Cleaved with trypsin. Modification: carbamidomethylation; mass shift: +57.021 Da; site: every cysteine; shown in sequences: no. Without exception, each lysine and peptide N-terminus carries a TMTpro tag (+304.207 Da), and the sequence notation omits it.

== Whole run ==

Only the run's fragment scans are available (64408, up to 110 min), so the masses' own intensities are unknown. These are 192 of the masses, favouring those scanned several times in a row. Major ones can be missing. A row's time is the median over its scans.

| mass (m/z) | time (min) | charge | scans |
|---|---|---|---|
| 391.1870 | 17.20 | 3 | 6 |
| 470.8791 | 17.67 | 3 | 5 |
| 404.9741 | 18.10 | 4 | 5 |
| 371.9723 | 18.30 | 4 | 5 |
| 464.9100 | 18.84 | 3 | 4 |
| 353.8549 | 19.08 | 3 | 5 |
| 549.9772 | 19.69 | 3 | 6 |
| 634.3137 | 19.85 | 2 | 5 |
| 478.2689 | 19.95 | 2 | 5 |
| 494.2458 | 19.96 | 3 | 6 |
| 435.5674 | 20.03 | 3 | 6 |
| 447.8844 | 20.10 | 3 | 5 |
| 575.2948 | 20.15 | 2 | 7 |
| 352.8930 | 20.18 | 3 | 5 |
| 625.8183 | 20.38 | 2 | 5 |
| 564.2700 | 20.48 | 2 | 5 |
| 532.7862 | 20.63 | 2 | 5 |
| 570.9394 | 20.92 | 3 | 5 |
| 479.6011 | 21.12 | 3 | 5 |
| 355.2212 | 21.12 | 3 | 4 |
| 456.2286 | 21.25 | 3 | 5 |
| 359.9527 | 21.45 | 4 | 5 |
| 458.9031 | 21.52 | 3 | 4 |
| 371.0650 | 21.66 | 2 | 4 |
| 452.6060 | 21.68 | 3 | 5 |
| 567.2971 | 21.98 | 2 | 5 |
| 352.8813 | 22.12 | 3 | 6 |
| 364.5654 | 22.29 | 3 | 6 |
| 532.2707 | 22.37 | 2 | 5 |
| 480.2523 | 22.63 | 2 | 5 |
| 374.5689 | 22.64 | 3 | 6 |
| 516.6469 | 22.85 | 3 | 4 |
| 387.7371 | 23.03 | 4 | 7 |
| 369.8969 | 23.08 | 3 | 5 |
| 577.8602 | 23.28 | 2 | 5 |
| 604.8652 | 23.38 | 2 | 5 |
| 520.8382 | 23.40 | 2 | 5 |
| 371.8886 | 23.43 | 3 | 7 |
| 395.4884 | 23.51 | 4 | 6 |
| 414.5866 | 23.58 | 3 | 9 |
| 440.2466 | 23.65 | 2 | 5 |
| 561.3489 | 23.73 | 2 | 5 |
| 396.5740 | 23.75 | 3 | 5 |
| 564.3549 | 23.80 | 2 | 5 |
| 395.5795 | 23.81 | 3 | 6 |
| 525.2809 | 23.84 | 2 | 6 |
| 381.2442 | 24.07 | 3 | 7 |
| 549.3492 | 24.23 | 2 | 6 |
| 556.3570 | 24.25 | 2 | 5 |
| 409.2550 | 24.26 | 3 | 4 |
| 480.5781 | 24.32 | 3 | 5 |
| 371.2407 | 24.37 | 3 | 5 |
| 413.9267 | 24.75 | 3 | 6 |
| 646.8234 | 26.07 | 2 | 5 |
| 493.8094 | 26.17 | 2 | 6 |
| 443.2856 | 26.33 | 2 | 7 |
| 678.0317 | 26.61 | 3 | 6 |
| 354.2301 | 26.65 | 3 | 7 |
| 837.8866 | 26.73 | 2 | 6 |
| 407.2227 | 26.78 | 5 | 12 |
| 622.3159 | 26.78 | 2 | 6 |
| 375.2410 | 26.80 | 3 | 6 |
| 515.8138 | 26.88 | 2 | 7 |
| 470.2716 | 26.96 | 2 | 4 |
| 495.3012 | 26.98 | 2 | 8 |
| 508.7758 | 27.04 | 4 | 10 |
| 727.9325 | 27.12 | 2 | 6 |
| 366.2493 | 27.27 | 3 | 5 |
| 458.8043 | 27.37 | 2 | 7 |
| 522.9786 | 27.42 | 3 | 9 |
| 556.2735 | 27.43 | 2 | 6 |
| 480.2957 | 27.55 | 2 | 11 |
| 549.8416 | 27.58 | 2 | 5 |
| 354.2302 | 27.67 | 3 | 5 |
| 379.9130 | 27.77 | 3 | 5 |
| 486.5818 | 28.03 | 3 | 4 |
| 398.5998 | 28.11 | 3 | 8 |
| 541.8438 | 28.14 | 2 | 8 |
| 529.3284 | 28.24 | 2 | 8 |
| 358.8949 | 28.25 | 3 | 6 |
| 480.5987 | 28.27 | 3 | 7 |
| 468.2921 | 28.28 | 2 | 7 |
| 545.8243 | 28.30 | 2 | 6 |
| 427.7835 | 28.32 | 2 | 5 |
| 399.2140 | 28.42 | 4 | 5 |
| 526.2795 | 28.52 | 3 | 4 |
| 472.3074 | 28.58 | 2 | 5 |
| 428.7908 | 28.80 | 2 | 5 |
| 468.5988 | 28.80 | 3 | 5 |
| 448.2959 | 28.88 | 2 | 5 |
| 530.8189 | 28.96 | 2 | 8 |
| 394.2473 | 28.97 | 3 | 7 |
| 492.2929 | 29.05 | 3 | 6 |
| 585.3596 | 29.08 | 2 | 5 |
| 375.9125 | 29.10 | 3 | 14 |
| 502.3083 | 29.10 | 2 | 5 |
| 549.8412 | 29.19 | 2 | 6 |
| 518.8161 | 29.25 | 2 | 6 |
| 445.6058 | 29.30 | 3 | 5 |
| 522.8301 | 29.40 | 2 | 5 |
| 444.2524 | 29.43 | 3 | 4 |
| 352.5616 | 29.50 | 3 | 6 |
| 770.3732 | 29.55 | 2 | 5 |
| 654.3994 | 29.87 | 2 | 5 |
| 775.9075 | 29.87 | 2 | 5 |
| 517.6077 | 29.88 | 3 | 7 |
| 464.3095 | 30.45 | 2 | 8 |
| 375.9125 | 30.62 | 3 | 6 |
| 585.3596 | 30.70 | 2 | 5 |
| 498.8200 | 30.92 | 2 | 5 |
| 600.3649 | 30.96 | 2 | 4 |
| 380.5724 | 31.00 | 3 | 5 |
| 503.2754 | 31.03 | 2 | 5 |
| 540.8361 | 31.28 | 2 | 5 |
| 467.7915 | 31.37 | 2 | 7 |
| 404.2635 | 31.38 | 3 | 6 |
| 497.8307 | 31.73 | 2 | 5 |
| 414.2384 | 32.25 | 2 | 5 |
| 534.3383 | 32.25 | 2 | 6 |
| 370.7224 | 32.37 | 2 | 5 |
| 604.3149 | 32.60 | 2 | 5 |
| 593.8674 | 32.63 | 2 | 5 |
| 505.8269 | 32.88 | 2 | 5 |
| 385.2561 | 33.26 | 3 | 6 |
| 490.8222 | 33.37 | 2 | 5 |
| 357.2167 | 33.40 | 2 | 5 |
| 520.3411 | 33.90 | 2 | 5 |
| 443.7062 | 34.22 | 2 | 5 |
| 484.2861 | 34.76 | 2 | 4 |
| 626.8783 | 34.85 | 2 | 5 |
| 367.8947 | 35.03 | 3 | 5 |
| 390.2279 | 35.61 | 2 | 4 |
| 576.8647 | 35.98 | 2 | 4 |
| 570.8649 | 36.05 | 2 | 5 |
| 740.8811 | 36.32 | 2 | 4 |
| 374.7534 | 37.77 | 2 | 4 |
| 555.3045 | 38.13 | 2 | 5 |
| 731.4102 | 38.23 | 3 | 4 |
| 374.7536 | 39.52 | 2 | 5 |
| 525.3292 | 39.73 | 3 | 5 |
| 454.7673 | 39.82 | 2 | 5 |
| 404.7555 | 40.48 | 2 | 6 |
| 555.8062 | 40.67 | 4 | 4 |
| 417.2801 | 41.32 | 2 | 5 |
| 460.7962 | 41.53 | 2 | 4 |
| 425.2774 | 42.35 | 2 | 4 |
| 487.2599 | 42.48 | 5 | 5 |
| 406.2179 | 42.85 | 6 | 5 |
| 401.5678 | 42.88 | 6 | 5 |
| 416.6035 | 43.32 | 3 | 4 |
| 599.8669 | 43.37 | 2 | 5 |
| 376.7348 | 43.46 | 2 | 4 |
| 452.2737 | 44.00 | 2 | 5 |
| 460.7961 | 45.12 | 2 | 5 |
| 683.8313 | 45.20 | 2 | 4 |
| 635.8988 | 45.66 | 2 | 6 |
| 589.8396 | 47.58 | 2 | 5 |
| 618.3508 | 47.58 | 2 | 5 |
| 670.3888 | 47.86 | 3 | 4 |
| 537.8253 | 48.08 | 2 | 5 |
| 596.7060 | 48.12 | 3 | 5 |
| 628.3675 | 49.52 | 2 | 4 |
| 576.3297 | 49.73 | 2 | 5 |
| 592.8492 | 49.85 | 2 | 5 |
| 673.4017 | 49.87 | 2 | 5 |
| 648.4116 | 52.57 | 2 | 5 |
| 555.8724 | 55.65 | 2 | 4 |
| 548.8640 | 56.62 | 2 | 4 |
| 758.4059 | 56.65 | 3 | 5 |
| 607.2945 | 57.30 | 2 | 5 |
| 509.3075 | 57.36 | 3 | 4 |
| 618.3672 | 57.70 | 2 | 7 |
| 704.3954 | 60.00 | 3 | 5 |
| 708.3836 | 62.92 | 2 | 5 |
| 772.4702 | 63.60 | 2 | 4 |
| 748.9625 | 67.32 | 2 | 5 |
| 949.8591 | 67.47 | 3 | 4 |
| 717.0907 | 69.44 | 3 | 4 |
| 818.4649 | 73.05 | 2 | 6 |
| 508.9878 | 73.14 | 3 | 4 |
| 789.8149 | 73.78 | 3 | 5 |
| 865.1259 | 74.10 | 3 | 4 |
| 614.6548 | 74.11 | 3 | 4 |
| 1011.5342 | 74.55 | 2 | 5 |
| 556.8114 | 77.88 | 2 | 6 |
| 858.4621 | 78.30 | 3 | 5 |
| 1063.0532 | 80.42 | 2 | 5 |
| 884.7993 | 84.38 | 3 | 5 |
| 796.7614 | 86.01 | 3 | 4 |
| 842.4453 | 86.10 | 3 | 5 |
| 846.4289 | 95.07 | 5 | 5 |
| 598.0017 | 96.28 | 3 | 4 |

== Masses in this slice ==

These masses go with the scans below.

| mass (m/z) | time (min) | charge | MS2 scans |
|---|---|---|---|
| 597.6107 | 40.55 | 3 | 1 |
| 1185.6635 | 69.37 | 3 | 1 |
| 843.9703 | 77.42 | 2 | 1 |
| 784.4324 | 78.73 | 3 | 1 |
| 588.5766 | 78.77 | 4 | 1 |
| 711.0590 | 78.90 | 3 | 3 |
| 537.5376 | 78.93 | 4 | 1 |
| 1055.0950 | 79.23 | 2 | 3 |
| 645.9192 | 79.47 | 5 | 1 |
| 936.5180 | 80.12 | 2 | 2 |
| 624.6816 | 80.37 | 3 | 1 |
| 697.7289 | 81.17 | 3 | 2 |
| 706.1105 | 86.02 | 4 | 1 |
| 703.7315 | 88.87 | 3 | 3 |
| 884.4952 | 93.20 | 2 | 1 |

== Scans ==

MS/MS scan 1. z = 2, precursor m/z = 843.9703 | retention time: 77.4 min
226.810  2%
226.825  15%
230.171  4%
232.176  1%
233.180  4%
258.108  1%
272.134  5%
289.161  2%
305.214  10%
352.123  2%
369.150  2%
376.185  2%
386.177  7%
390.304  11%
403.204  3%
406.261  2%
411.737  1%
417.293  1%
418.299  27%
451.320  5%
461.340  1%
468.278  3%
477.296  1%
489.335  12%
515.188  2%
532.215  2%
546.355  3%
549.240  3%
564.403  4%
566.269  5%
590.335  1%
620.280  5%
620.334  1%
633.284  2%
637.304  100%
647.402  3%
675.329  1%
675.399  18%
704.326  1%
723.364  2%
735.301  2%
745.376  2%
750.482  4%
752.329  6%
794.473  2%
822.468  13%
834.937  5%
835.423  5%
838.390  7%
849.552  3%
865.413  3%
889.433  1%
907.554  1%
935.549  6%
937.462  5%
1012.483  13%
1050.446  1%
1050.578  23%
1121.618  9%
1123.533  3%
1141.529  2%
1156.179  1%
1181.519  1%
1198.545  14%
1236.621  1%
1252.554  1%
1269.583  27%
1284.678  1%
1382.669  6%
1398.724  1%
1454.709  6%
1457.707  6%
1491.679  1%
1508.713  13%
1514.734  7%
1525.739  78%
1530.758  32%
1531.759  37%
Fragment ions:
* 451.320 = y1
* 564.403 = y2
* 750.482 = y3
* 849.552 = y4
* 406.261 = b1
* 477.296 = b2
* 723.364 = b4
* 838.390 = b5
* 937.462 = b6
* 1123.533 = b7
* 1236.621 = b8
* 590.335 = b3-H2O
* 305.214 = intact tag
Sequences that fit:
1. TAMDDVWLK	high
Probably mixed in: LAGEFLDAYNNR, charge 2, m/z 843.94; its peaks: y2 289.161, y3 403.204, b2 489.335, b3 546.355, y4 566.269, y5 637.304, b4 675.399, y6 752.329, b5 822.468, y7 865.413, b6 935.549, y8 1012.483, b7 1050.578, b8 1121.618, y9 1141.529, y10 1198.545, y11 1269.583, b9 1284.678, b10 1398.724

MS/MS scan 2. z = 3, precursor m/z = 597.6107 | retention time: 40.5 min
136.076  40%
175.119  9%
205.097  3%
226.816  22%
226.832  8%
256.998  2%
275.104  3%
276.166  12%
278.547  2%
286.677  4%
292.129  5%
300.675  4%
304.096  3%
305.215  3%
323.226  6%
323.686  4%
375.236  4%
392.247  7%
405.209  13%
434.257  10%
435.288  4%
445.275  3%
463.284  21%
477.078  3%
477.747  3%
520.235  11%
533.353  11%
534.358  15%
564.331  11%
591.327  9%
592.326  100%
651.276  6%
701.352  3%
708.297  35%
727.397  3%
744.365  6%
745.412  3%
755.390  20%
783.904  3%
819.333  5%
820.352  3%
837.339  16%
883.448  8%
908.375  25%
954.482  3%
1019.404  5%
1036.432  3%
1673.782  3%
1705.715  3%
Fragment ions:
* 175.119 = y1
* 276.166 = y2
* 405.209 = y3
* 520.235 = y4
* 651.276 = y5
* 708.297 = y6
* 837.339 = y7
* 908.375 = y8
* 1036.432 = y9
* 392.247 = b1
* 463.284 = b2
* 592.326 = b3
* 755.390 = b4
* 883.448 = b5
* 954.482 = b6
* 819.333 = y7-H2O
* 1019.404 = y9-NH3
* 445.275 = b2-H2O
* 435.288 = a2
* 564.331 = a3
* 727.397 = a4
* 292.129 = internal-YQ
* 304.096 = internal-GMD
* 136.076 = imm Y
* 305.215 = intact tag
Sequences that fit:
1. SAEYQAEGMDETR	very high

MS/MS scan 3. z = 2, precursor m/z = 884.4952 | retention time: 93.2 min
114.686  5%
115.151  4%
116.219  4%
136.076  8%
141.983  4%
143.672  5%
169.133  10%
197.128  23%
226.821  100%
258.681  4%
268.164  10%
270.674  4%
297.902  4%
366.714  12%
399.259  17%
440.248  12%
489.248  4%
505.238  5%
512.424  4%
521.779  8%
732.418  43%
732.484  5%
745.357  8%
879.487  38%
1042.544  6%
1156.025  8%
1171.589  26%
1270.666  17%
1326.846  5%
Fragment ions:
* 399.259 = y4
* 732.418 = b4
* 879.487 = b5
* 1042.544 = b6
* 1171.589 = b7
* 1270.666 = b8
* 268.164 = internal-PVA
* 136.076 = imm Y
Sequences that fit:
1. EGLQFYEVVPVAL	very high

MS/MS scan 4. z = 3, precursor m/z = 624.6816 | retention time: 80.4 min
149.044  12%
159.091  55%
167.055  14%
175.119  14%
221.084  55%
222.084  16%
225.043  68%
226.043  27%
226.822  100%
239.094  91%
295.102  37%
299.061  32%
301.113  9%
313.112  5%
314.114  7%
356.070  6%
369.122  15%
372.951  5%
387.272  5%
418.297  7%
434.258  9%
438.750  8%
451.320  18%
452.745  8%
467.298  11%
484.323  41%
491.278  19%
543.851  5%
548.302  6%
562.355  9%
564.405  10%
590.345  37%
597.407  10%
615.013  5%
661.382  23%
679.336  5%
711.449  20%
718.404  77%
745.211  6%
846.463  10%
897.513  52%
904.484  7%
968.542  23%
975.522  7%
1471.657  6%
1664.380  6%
Fragment ions:
* 175.119 = y1
* 387.272 = y3
* 484.323 = y4
* 597.407 = y5
* 711.449 = y6
* 897.513 = y8
* 968.542 = y9
* 434.258 = b1
* 491.278 = b2
* 590.345 = b3
* 661.382 = b4
* 718.404 = b5
* 904.484 = b6
* 975.522 = b7
* 467.298 = y4-NH3
* 562.355 = a3
* 301.113 = internal-GEN
* 159.091 = imm W
Sequences that fit:
1. EGVAGWAGENLPLVR	very high

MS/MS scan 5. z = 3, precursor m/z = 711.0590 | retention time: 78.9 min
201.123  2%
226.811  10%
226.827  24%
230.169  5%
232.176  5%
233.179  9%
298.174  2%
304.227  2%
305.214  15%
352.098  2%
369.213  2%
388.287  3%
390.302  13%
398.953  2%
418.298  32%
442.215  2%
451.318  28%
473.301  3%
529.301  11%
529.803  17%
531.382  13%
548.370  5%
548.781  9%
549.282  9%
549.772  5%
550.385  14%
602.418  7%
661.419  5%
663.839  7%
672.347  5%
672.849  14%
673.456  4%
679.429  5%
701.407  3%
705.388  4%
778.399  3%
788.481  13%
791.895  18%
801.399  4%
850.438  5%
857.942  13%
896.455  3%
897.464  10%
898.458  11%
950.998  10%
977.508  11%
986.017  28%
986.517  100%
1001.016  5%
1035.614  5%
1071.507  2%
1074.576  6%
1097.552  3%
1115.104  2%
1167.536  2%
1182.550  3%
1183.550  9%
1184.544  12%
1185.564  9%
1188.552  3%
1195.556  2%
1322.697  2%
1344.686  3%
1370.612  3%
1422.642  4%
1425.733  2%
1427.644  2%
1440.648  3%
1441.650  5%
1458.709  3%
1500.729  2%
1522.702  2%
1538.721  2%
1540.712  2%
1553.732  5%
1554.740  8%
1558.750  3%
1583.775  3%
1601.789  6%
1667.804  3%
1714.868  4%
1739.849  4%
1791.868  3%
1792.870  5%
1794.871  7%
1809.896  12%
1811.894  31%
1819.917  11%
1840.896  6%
Fragment ions:
* 451.318 = y1
* 550.385 = y2
* 701.407 = y3
* 529.301 = y6^2
* 672.347 = y9^2
* 1458.709 = y10
* 418.298 = b1
* 531.382 = b2
* 602.418 = b3
* 673.456 = b4
* 788.481 = b5
* 1074.576 = b8
* 663.839 = y9-NH3^2
* 791.895 = y12-H2O^2
* 390.302 = a1
* 705.388 = precursor-NH3^3
* 305.214 = intact tag
Sequences that fit:
1. IIAADNGDAWVEVK + a sodium ion in place of a proton (+21.982 Da) (site open)	high

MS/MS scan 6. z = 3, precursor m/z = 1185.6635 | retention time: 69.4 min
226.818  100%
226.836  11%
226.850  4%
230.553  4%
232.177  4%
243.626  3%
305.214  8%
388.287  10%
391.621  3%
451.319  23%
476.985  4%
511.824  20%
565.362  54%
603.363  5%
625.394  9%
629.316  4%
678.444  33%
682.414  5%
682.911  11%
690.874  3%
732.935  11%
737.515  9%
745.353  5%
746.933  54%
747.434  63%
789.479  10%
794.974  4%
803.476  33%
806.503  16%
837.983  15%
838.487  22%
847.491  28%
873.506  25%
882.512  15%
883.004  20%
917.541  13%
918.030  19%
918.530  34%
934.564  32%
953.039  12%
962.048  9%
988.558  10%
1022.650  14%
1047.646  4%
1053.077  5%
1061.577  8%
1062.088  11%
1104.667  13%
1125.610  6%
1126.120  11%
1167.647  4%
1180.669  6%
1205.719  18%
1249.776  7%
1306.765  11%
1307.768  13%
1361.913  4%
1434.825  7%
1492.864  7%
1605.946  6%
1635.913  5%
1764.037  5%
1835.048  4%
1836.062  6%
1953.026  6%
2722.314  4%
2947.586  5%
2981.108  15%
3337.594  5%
Fragment ions: no assignments
Sequences that fit: no peptide assigned

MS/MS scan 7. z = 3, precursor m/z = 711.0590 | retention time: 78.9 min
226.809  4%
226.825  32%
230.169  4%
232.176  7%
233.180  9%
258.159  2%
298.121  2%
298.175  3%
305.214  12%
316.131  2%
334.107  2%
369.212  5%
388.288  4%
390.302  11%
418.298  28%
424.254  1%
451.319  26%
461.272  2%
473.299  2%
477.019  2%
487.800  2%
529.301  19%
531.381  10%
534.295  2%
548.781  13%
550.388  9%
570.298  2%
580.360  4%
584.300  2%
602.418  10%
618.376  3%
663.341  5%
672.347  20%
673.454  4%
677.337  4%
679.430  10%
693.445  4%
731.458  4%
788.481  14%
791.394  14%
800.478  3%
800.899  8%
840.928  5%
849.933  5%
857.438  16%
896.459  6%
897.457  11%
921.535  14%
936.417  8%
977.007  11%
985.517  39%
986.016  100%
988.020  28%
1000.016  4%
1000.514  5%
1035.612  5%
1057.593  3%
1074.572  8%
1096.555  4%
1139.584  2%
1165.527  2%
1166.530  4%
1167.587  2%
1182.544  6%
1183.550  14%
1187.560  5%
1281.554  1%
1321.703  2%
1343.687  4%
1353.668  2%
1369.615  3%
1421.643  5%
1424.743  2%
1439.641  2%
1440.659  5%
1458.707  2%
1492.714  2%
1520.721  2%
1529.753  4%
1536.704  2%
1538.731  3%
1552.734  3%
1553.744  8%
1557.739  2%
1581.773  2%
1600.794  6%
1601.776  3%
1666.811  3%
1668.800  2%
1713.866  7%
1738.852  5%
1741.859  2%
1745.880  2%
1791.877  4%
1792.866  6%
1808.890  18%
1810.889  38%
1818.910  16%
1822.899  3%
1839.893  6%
Same precursor as scan 5 and at about the same time. A modification may sit on another residue here, which would move the fragments between the two sites. Shared peaks include that scan's b2, b3, b4, b5, y1, y2, y9^2 and y10.
Fragment ions:
* 451.319 = y1
* 550.388 = y2
* 679.430 = y3
* 1035.612 = y6
* 1343.687 = y9
* 672.347 = y9^2
* 1458.707 = y10
* 1529.753 = y11
* 1600.794 = y12
* 800.899 = y12^2
* 1713.866 = y13
* 857.438 = y13^2
* 418.298 = b1
* 531.381 = b2
* 602.418 = b3
* 673.454 = b4
* 788.481 = b5
* 1096.555 = b8
* 1167.587 = b9
* 1353.668 = b10
* 1581.773 = b12
* 663.341 = y9-H2O^2
* 390.302 = a1
* 305.214 = intact tag
Sequences that fit:
1. IIAADNGDAWVEVK plus a sodium ion in place of a proton (+21.982 Da), site not determined	high

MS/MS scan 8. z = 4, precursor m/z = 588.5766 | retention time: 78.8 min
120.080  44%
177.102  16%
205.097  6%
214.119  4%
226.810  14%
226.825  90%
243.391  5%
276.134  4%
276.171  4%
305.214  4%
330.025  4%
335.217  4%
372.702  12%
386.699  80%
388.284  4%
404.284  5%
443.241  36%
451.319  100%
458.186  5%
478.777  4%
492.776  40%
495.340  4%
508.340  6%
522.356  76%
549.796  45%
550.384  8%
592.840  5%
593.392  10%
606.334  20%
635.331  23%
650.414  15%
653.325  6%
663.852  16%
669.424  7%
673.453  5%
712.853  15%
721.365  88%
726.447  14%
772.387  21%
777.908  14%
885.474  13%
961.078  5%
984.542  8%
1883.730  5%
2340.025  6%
Fragment ions:
* 451.319 = y1
* 522.356 = y2
* 669.424 = y3
* 335.217 = y3^2
* 726.447 = y4
* 635.331 = b3
* 772.387 = b4
* 386.699 = b4^2
* 885.474 = b5
* 443.241 = b5^2
* 984.542 = b6
* 492.776 = b6^2
* 549.796 = b7^2
* 606.334 = b8^2
* 663.852 = b9^2
* 721.365 = b10^2
* 777.908 = b11^2
* 712.853 = b10-NH3^2
* 177.102 = internal-GF-CO
* 205.097 = internal-GF
* 214.119 = internal-VN
* 276.134 = internal-AGF
* 458.186 = internal-NIDD
* 120.080 = imm F
* 305.214 = intact tag
Sequences that fit:
1. SENHIVNIDDLAGFAK	very high

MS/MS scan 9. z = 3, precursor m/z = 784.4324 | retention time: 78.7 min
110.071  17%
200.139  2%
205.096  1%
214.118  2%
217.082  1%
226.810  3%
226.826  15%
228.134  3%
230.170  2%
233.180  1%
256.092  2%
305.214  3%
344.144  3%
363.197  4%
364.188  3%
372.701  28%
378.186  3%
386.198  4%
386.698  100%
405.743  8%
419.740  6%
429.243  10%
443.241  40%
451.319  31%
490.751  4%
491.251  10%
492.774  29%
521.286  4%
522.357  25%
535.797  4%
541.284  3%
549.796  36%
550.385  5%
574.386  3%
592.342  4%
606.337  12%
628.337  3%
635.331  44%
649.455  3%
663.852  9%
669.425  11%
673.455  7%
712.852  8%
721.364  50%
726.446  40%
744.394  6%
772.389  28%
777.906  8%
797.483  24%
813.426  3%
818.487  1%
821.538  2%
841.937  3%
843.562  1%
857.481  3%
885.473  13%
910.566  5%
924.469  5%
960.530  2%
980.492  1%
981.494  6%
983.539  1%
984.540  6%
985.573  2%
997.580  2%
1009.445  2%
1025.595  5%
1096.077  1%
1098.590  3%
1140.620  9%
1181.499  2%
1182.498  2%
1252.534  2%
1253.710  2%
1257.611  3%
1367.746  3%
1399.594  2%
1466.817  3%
Same neutral mass as scan 8, in a different charge state and at about the same time. Recurring here: that scan's b8^2, b9^2, b10^2, b11^2, y1, y2, y3 and y4.
Fragment ions:
* 451.319 = y1
* 522.357 = y2
* 669.425 = y3
* 726.446 = y4
* 797.483 = y5
* 910.566 = y6
* 1025.595 = y7
* 1140.620 = y8
* 1253.710 = y9
* 1367.746 = y10
* 1466.817 = y11
* 521.286 = b2
* 635.331 = b3
* 772.389 = b4
* 386.698 = b4^2
* 885.473 = b5
* 443.241 = b5^2
* 984.540 = b6
* 492.774 = b6^2
* 1098.590 = b7
* 549.796 = b7^2
* 606.337 = b8^2
* 663.852 = b9^2
* 721.364 = b10^2
* 777.906 = b11^2
* 813.426 = b12^2
* 841.937 = b13^2
* 378.186 = b4-NH3^2
* 541.284 = b7-NH3^2
* 712.852 = b10-NH3^2
* 744.394 = a4
* 857.481 = a5
* 200.139 = internal-NI-CO
* 205.096 = internal-GF
* 214.118 = internal-VN
* 228.134 = internal-NI
* 344.144 = internal-IDD
* 110.071 = imm H
* 305.214 = intact tag
Sequences that fit:
1. SENHIVNIDDLAGFAK	very high

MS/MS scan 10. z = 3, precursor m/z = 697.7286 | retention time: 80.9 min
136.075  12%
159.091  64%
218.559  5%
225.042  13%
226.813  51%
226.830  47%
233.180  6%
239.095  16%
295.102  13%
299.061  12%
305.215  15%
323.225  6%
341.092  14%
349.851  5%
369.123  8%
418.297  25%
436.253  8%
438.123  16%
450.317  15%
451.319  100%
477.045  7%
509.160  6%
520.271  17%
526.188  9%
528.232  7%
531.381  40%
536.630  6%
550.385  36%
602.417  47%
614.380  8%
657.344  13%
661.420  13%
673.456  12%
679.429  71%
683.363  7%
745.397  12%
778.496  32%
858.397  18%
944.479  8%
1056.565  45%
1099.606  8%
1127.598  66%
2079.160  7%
Fragment ions:
* 451.319 = y1
* 550.385 = y2
* 679.429 = y3
* 778.496 = y4
* 418.297 = b1
* 531.381 = b2
* 602.417 = b3
* 673.456 = b4
* 1056.565 = b8
* 1127.598 = b9
* 661.420 = y3-H2O
* 1099.606 = a9
* 159.091 = imm W
* 305.215 = intact tag
Sequences that fit:
1. IIAADNGD(-h2o)AWVEVK	low
2. IIAAD(-h2o)NGDAWVEVK	low

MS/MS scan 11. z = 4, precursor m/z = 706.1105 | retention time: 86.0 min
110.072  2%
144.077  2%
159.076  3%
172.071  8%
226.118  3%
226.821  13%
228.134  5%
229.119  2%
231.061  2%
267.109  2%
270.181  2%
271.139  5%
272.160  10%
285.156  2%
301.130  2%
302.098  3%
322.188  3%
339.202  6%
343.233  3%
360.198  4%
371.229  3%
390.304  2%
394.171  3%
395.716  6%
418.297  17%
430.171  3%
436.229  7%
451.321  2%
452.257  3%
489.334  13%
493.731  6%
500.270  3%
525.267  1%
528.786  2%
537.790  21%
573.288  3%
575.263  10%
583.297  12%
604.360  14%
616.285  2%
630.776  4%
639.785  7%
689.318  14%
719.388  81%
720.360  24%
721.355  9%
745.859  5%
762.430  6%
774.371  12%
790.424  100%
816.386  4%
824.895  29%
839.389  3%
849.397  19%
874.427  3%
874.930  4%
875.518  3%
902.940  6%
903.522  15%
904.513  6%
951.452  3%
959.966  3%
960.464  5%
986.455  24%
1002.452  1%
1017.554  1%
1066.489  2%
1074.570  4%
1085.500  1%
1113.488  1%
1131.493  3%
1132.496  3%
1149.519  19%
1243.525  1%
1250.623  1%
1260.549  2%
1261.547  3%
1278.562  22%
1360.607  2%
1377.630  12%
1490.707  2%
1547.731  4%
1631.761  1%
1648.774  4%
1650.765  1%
Fragment ions:
* 322.188 = y2
* 436.229 = y3
* 583.297 = y4
* 720.360 = y5
* 849.397 = y6
* 986.455 = y7
* 493.731 = y7^2
* 1149.519 = y8
* 575.263 = y8^2
* 1278.562 = y9
* 639.785 = y9^2
* 1377.630 = y10
* 689.318 = y10^2
* 1490.707 = y11
* 745.859 = y11^2
* 1547.731 = y12
* 774.371 = y12^2
* 1648.774 = y13
* 824.895 = y13^2
* 874.427 = y14^2
* 902.940 = y15^2
* 959.966 = y16^2
* 418.297 = b1
* 489.334 = b2
* 604.360 = b3
* 719.388 = b4
* 790.424 = b5
* 1017.554 = b7
* 1074.570 = b8
* 1250.623 = b20^2
* 1132.496 = y8-NH3
* 1260.549 = y9-H2O
* 630.776 = y9-H2O^2
* 1360.607 = y10-NH3
* 1631.761 = y13-NH3
* 816.386 = y13-NH3^2
* 951.452 = y16-NH3^2
* 390.304 = a1
* 762.430 = a5
* 144.077 = internal-NG-CO
* 159.076 = internal-TG
* 172.071 = internal-NG
* 228.134 = internal-LN
* 229.119 = internal-VE
* 231.061 = internal-DD
* 267.109 = internal-HE
* 270.181 = internal-GLV
* 271.139 = internal-NGV
* 272.160 = internal-TGL
* 285.156 = internal-LNG
* 301.130 = internal-YH
* 302.098 = internal-ADD
* 371.229 = internal-VTGL
* 430.171 = internal-EYH
* 110.072 = imm H
* 874.930 = y14^2 iso1
* 960.464 = y16^2 iso1
* 1261.547 = y9-H2O iso1
Sequences that fit:
1. LADDALNGVTGLVEYHEHFNRF	very high

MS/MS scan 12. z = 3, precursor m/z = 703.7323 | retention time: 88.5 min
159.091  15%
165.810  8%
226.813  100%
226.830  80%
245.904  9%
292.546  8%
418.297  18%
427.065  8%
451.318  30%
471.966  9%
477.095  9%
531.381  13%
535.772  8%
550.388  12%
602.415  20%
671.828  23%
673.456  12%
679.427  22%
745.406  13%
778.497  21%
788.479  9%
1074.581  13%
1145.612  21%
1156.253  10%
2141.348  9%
Against scan 5, the neutral mass is about 21.98 Da lighter. The peaks in common include scan 5's b1, b2, b3, b4, b5, b8, y1 and y2. Moved by the same mass: that scan's y3 to 679.427.
Fragment ions:
* 451.318 = y1
* 550.388 = y2
* 679.427 = y3
* 778.497 = y4
* 418.297 = b1
* 531.381 = b2
* 602.415 = b3
* 673.456 = b4
* 788.479 = b5
* 1074.581 = b8
* 1145.612 = b9
* 159.091 = imm W
Sequences that fit:
1. IIAADNGDAWVEVK	very high

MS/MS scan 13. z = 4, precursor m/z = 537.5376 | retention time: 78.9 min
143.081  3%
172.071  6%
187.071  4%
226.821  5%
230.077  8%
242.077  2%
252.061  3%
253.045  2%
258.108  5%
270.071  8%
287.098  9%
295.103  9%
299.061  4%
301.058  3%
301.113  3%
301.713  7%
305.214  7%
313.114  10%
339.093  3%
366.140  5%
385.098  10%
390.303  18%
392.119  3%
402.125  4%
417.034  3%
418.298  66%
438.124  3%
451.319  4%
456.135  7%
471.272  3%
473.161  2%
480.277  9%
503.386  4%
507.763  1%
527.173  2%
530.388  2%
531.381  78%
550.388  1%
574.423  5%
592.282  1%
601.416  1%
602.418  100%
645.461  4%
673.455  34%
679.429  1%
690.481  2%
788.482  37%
Compared with scan 12, this peptide measures about 37.95 Da heavier. The peaks in common include scan 12's b1, b2, b3, b4, b5, y1, y2 and y3.
Fragment ions:
* 451.319 = y1
* 550.388 = y2
* 679.429 = y3
* 418.298 = b1
* 531.381 = b2
* 602.418 = b3
* 673.455 = b4
* 788.482 = b5
* 390.303 = a1
* 503.386 = a2
* 574.423 = a3
* 645.461 = a4
* 143.081 = internal-AA
* 172.071 = internal-NG
* 187.071 = internal-AD
* 230.077 = internal-DN
* 258.108 = internal-AAD
* 287.098 = internal-DNG
* 301.113 = internal-ADN
* 305.214 = intact tag
Sequences that fit:
1. IIAADNGDAWVEVK + a calcium ion in place of two protons (+37.947 Da) (site open)	high

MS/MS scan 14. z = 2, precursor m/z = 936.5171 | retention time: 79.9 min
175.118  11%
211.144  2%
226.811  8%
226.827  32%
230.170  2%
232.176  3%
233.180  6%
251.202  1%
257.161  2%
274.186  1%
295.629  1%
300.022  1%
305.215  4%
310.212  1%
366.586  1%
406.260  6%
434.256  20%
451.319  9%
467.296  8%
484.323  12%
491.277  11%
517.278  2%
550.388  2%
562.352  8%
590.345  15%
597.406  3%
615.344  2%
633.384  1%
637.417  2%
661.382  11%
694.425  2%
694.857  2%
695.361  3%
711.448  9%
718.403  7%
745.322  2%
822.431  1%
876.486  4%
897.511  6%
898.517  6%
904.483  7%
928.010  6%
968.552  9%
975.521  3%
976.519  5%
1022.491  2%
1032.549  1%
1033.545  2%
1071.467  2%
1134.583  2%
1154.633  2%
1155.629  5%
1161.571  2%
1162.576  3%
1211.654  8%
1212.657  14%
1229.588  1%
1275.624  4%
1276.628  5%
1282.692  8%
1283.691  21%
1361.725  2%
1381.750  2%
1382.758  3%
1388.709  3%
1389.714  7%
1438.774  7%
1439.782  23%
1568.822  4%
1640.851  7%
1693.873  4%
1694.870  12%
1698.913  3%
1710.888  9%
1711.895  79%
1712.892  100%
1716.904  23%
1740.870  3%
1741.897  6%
The same neutral mass as scan 4, in a different charge state and at about the same time. Recurring here: scan 4's b6, b7, y1, y4, y5, y6, y8 and y9.
Fragment ions:
* 175.118 = y1
* 274.186 = y2
* 484.323 = y4
* 597.406 = y5
* 711.448 = y6
* 897.511 = y8
* 968.552 = y9
* 1154.633 = y10
* 1211.654 = y11
* 1282.692 = y12
* 1381.750 = y13
* 1438.774 = y14
* 434.256 = b1
* 491.277 = b2
* 590.345 = b3
* 661.382 = b4
* 718.403 = b5
* 904.483 = b6
* 975.521 = b7
* 1032.549 = b8
* 1275.624 = b10
* 1388.709 = b11
* 257.161 = y2-NH3
* 467.296 = y4-NH3
* 694.425 = y6-NH3
* 406.260 = a1
* 562.352 = a3
* 633.384 = a4
* 876.486 = a6
* 928.010 = precursor-NH3^2
* 310.212 = internal-PLV
* 305.215 = intact tag
* 898.517 = y8 iso1
* 1033.545 = b8 iso1
* 1276.628 = b10 iso1
Sequences that fit:
1. EGVAGWAGENLPLVR	very high

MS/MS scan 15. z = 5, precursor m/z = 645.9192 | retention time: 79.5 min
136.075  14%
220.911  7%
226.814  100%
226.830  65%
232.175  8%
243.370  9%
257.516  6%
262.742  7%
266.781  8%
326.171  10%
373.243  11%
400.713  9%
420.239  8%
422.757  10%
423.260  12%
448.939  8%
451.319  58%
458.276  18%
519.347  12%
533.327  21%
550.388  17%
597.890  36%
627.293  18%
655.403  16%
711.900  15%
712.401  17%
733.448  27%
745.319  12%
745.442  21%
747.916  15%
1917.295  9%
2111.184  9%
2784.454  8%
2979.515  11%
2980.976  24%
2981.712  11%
Fragment ions: no assignments
Sequences that fit: none found

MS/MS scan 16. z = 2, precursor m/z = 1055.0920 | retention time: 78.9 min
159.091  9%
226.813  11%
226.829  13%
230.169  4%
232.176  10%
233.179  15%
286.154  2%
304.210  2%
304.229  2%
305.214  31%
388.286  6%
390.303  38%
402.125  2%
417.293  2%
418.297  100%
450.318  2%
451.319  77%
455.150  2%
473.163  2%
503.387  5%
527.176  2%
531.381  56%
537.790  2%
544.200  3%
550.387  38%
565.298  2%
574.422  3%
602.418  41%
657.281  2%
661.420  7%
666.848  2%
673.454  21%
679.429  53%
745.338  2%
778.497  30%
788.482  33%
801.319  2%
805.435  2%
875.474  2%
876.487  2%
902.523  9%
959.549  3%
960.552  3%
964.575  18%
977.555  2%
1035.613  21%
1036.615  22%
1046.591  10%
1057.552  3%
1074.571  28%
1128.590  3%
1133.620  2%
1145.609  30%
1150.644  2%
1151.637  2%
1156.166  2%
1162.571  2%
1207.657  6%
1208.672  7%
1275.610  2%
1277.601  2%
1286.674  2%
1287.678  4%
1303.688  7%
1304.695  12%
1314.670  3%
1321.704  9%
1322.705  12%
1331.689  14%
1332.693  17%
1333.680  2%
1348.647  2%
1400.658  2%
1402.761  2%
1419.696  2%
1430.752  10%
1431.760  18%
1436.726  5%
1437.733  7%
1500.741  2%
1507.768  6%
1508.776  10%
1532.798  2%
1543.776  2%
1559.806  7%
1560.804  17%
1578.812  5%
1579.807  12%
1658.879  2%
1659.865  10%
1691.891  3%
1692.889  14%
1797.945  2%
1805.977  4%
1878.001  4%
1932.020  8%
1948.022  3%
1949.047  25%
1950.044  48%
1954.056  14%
Same neutral mass as scan 12, at another charge, but 10 min earlier. Recurring here: that scan's b4, b5, b8, b9, y1, y2, y3 and y4.
Fragment ions:
* 451.319 = y1
* 550.387 = y2
* 679.429 = y3
* 778.497 = y4
* 964.575 = y5
* 1035.613 = y6
* 1150.644 = y7
* 1207.657 = y8
* 1321.704 = y9
* 1436.726 = y10
* 1507.768 = y11
* 1578.812 = y12
* 1691.891 = y13
* 418.297 = b1
* 531.381 = b2
* 602.418 = b3
* 673.454 = b4
* 788.482 = b5
* 902.523 = b6
* 959.549 = b7
* 1074.571 = b8
* 1145.609 = b9
* 1331.689 = b10
* 1430.752 = b11
* 1559.806 = b12
* 1658.879 = b13
* 661.420 = y3-H2O
* 1133.620 = y7-NH3
* 1303.688 = y9-H2O
* 1419.696 = y10-NH3
* 1560.804 = y12-H2O
* 1057.552 = b8-NH3
* 1128.590 = b9-NH3
* 1314.670 = b10-NH3
* 390.303 = a1
* 503.387 = a2
* 574.422 = a3
* 1402.761 = a11
* 286.154 = internal-WV
* 402.125 = internal-DNGD
* 159.091 = imm W
* 305.214 = intact tag
* 960.552 = b7 iso1
* 1036.615 = y6 iso1
* 1322.705 = y9 iso1
* 1332.693 = b10 iso1
* 1437.733 = y10 iso1
* 1508.776 = y11 iso1
Sequences that fit:
1. IIAADNGDAWVEVK	very high

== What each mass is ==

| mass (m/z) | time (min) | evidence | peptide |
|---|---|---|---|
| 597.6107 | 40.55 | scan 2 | SAEYQAEGMDETR |
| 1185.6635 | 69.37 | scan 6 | unlabelled |
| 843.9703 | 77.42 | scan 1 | TAMDDVWLK |
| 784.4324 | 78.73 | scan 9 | SENHIVNIDDLAGFAK |
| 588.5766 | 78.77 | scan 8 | SENHIVNIDDLAGFAK |
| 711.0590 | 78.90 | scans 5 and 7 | IIAADNGDAWVEVK plus a sodium ion in place of a proton (+21.982 Da), site not determined |
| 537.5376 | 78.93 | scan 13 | IIAADNGDAWVEVK, carrying a calcium ion in place of two protons (+37.947 Da) at an undetermined site |
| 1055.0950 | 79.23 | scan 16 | IIAADNGDAWVEVK |
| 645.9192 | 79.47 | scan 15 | unlabelled |
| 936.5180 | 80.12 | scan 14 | EGVAGWAGENLPLVR |
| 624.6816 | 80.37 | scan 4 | EGVAGWAGENLPLVR |
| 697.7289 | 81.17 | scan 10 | IIAADNGD(-h2o)AWVEVK (site uncertain) |
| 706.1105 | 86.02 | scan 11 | LADDALNGVTGLVEYHEHFNRF |
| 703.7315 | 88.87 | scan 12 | IIAADNGDAWVEVK |
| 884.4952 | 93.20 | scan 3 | EGLQFYEVVPVAL |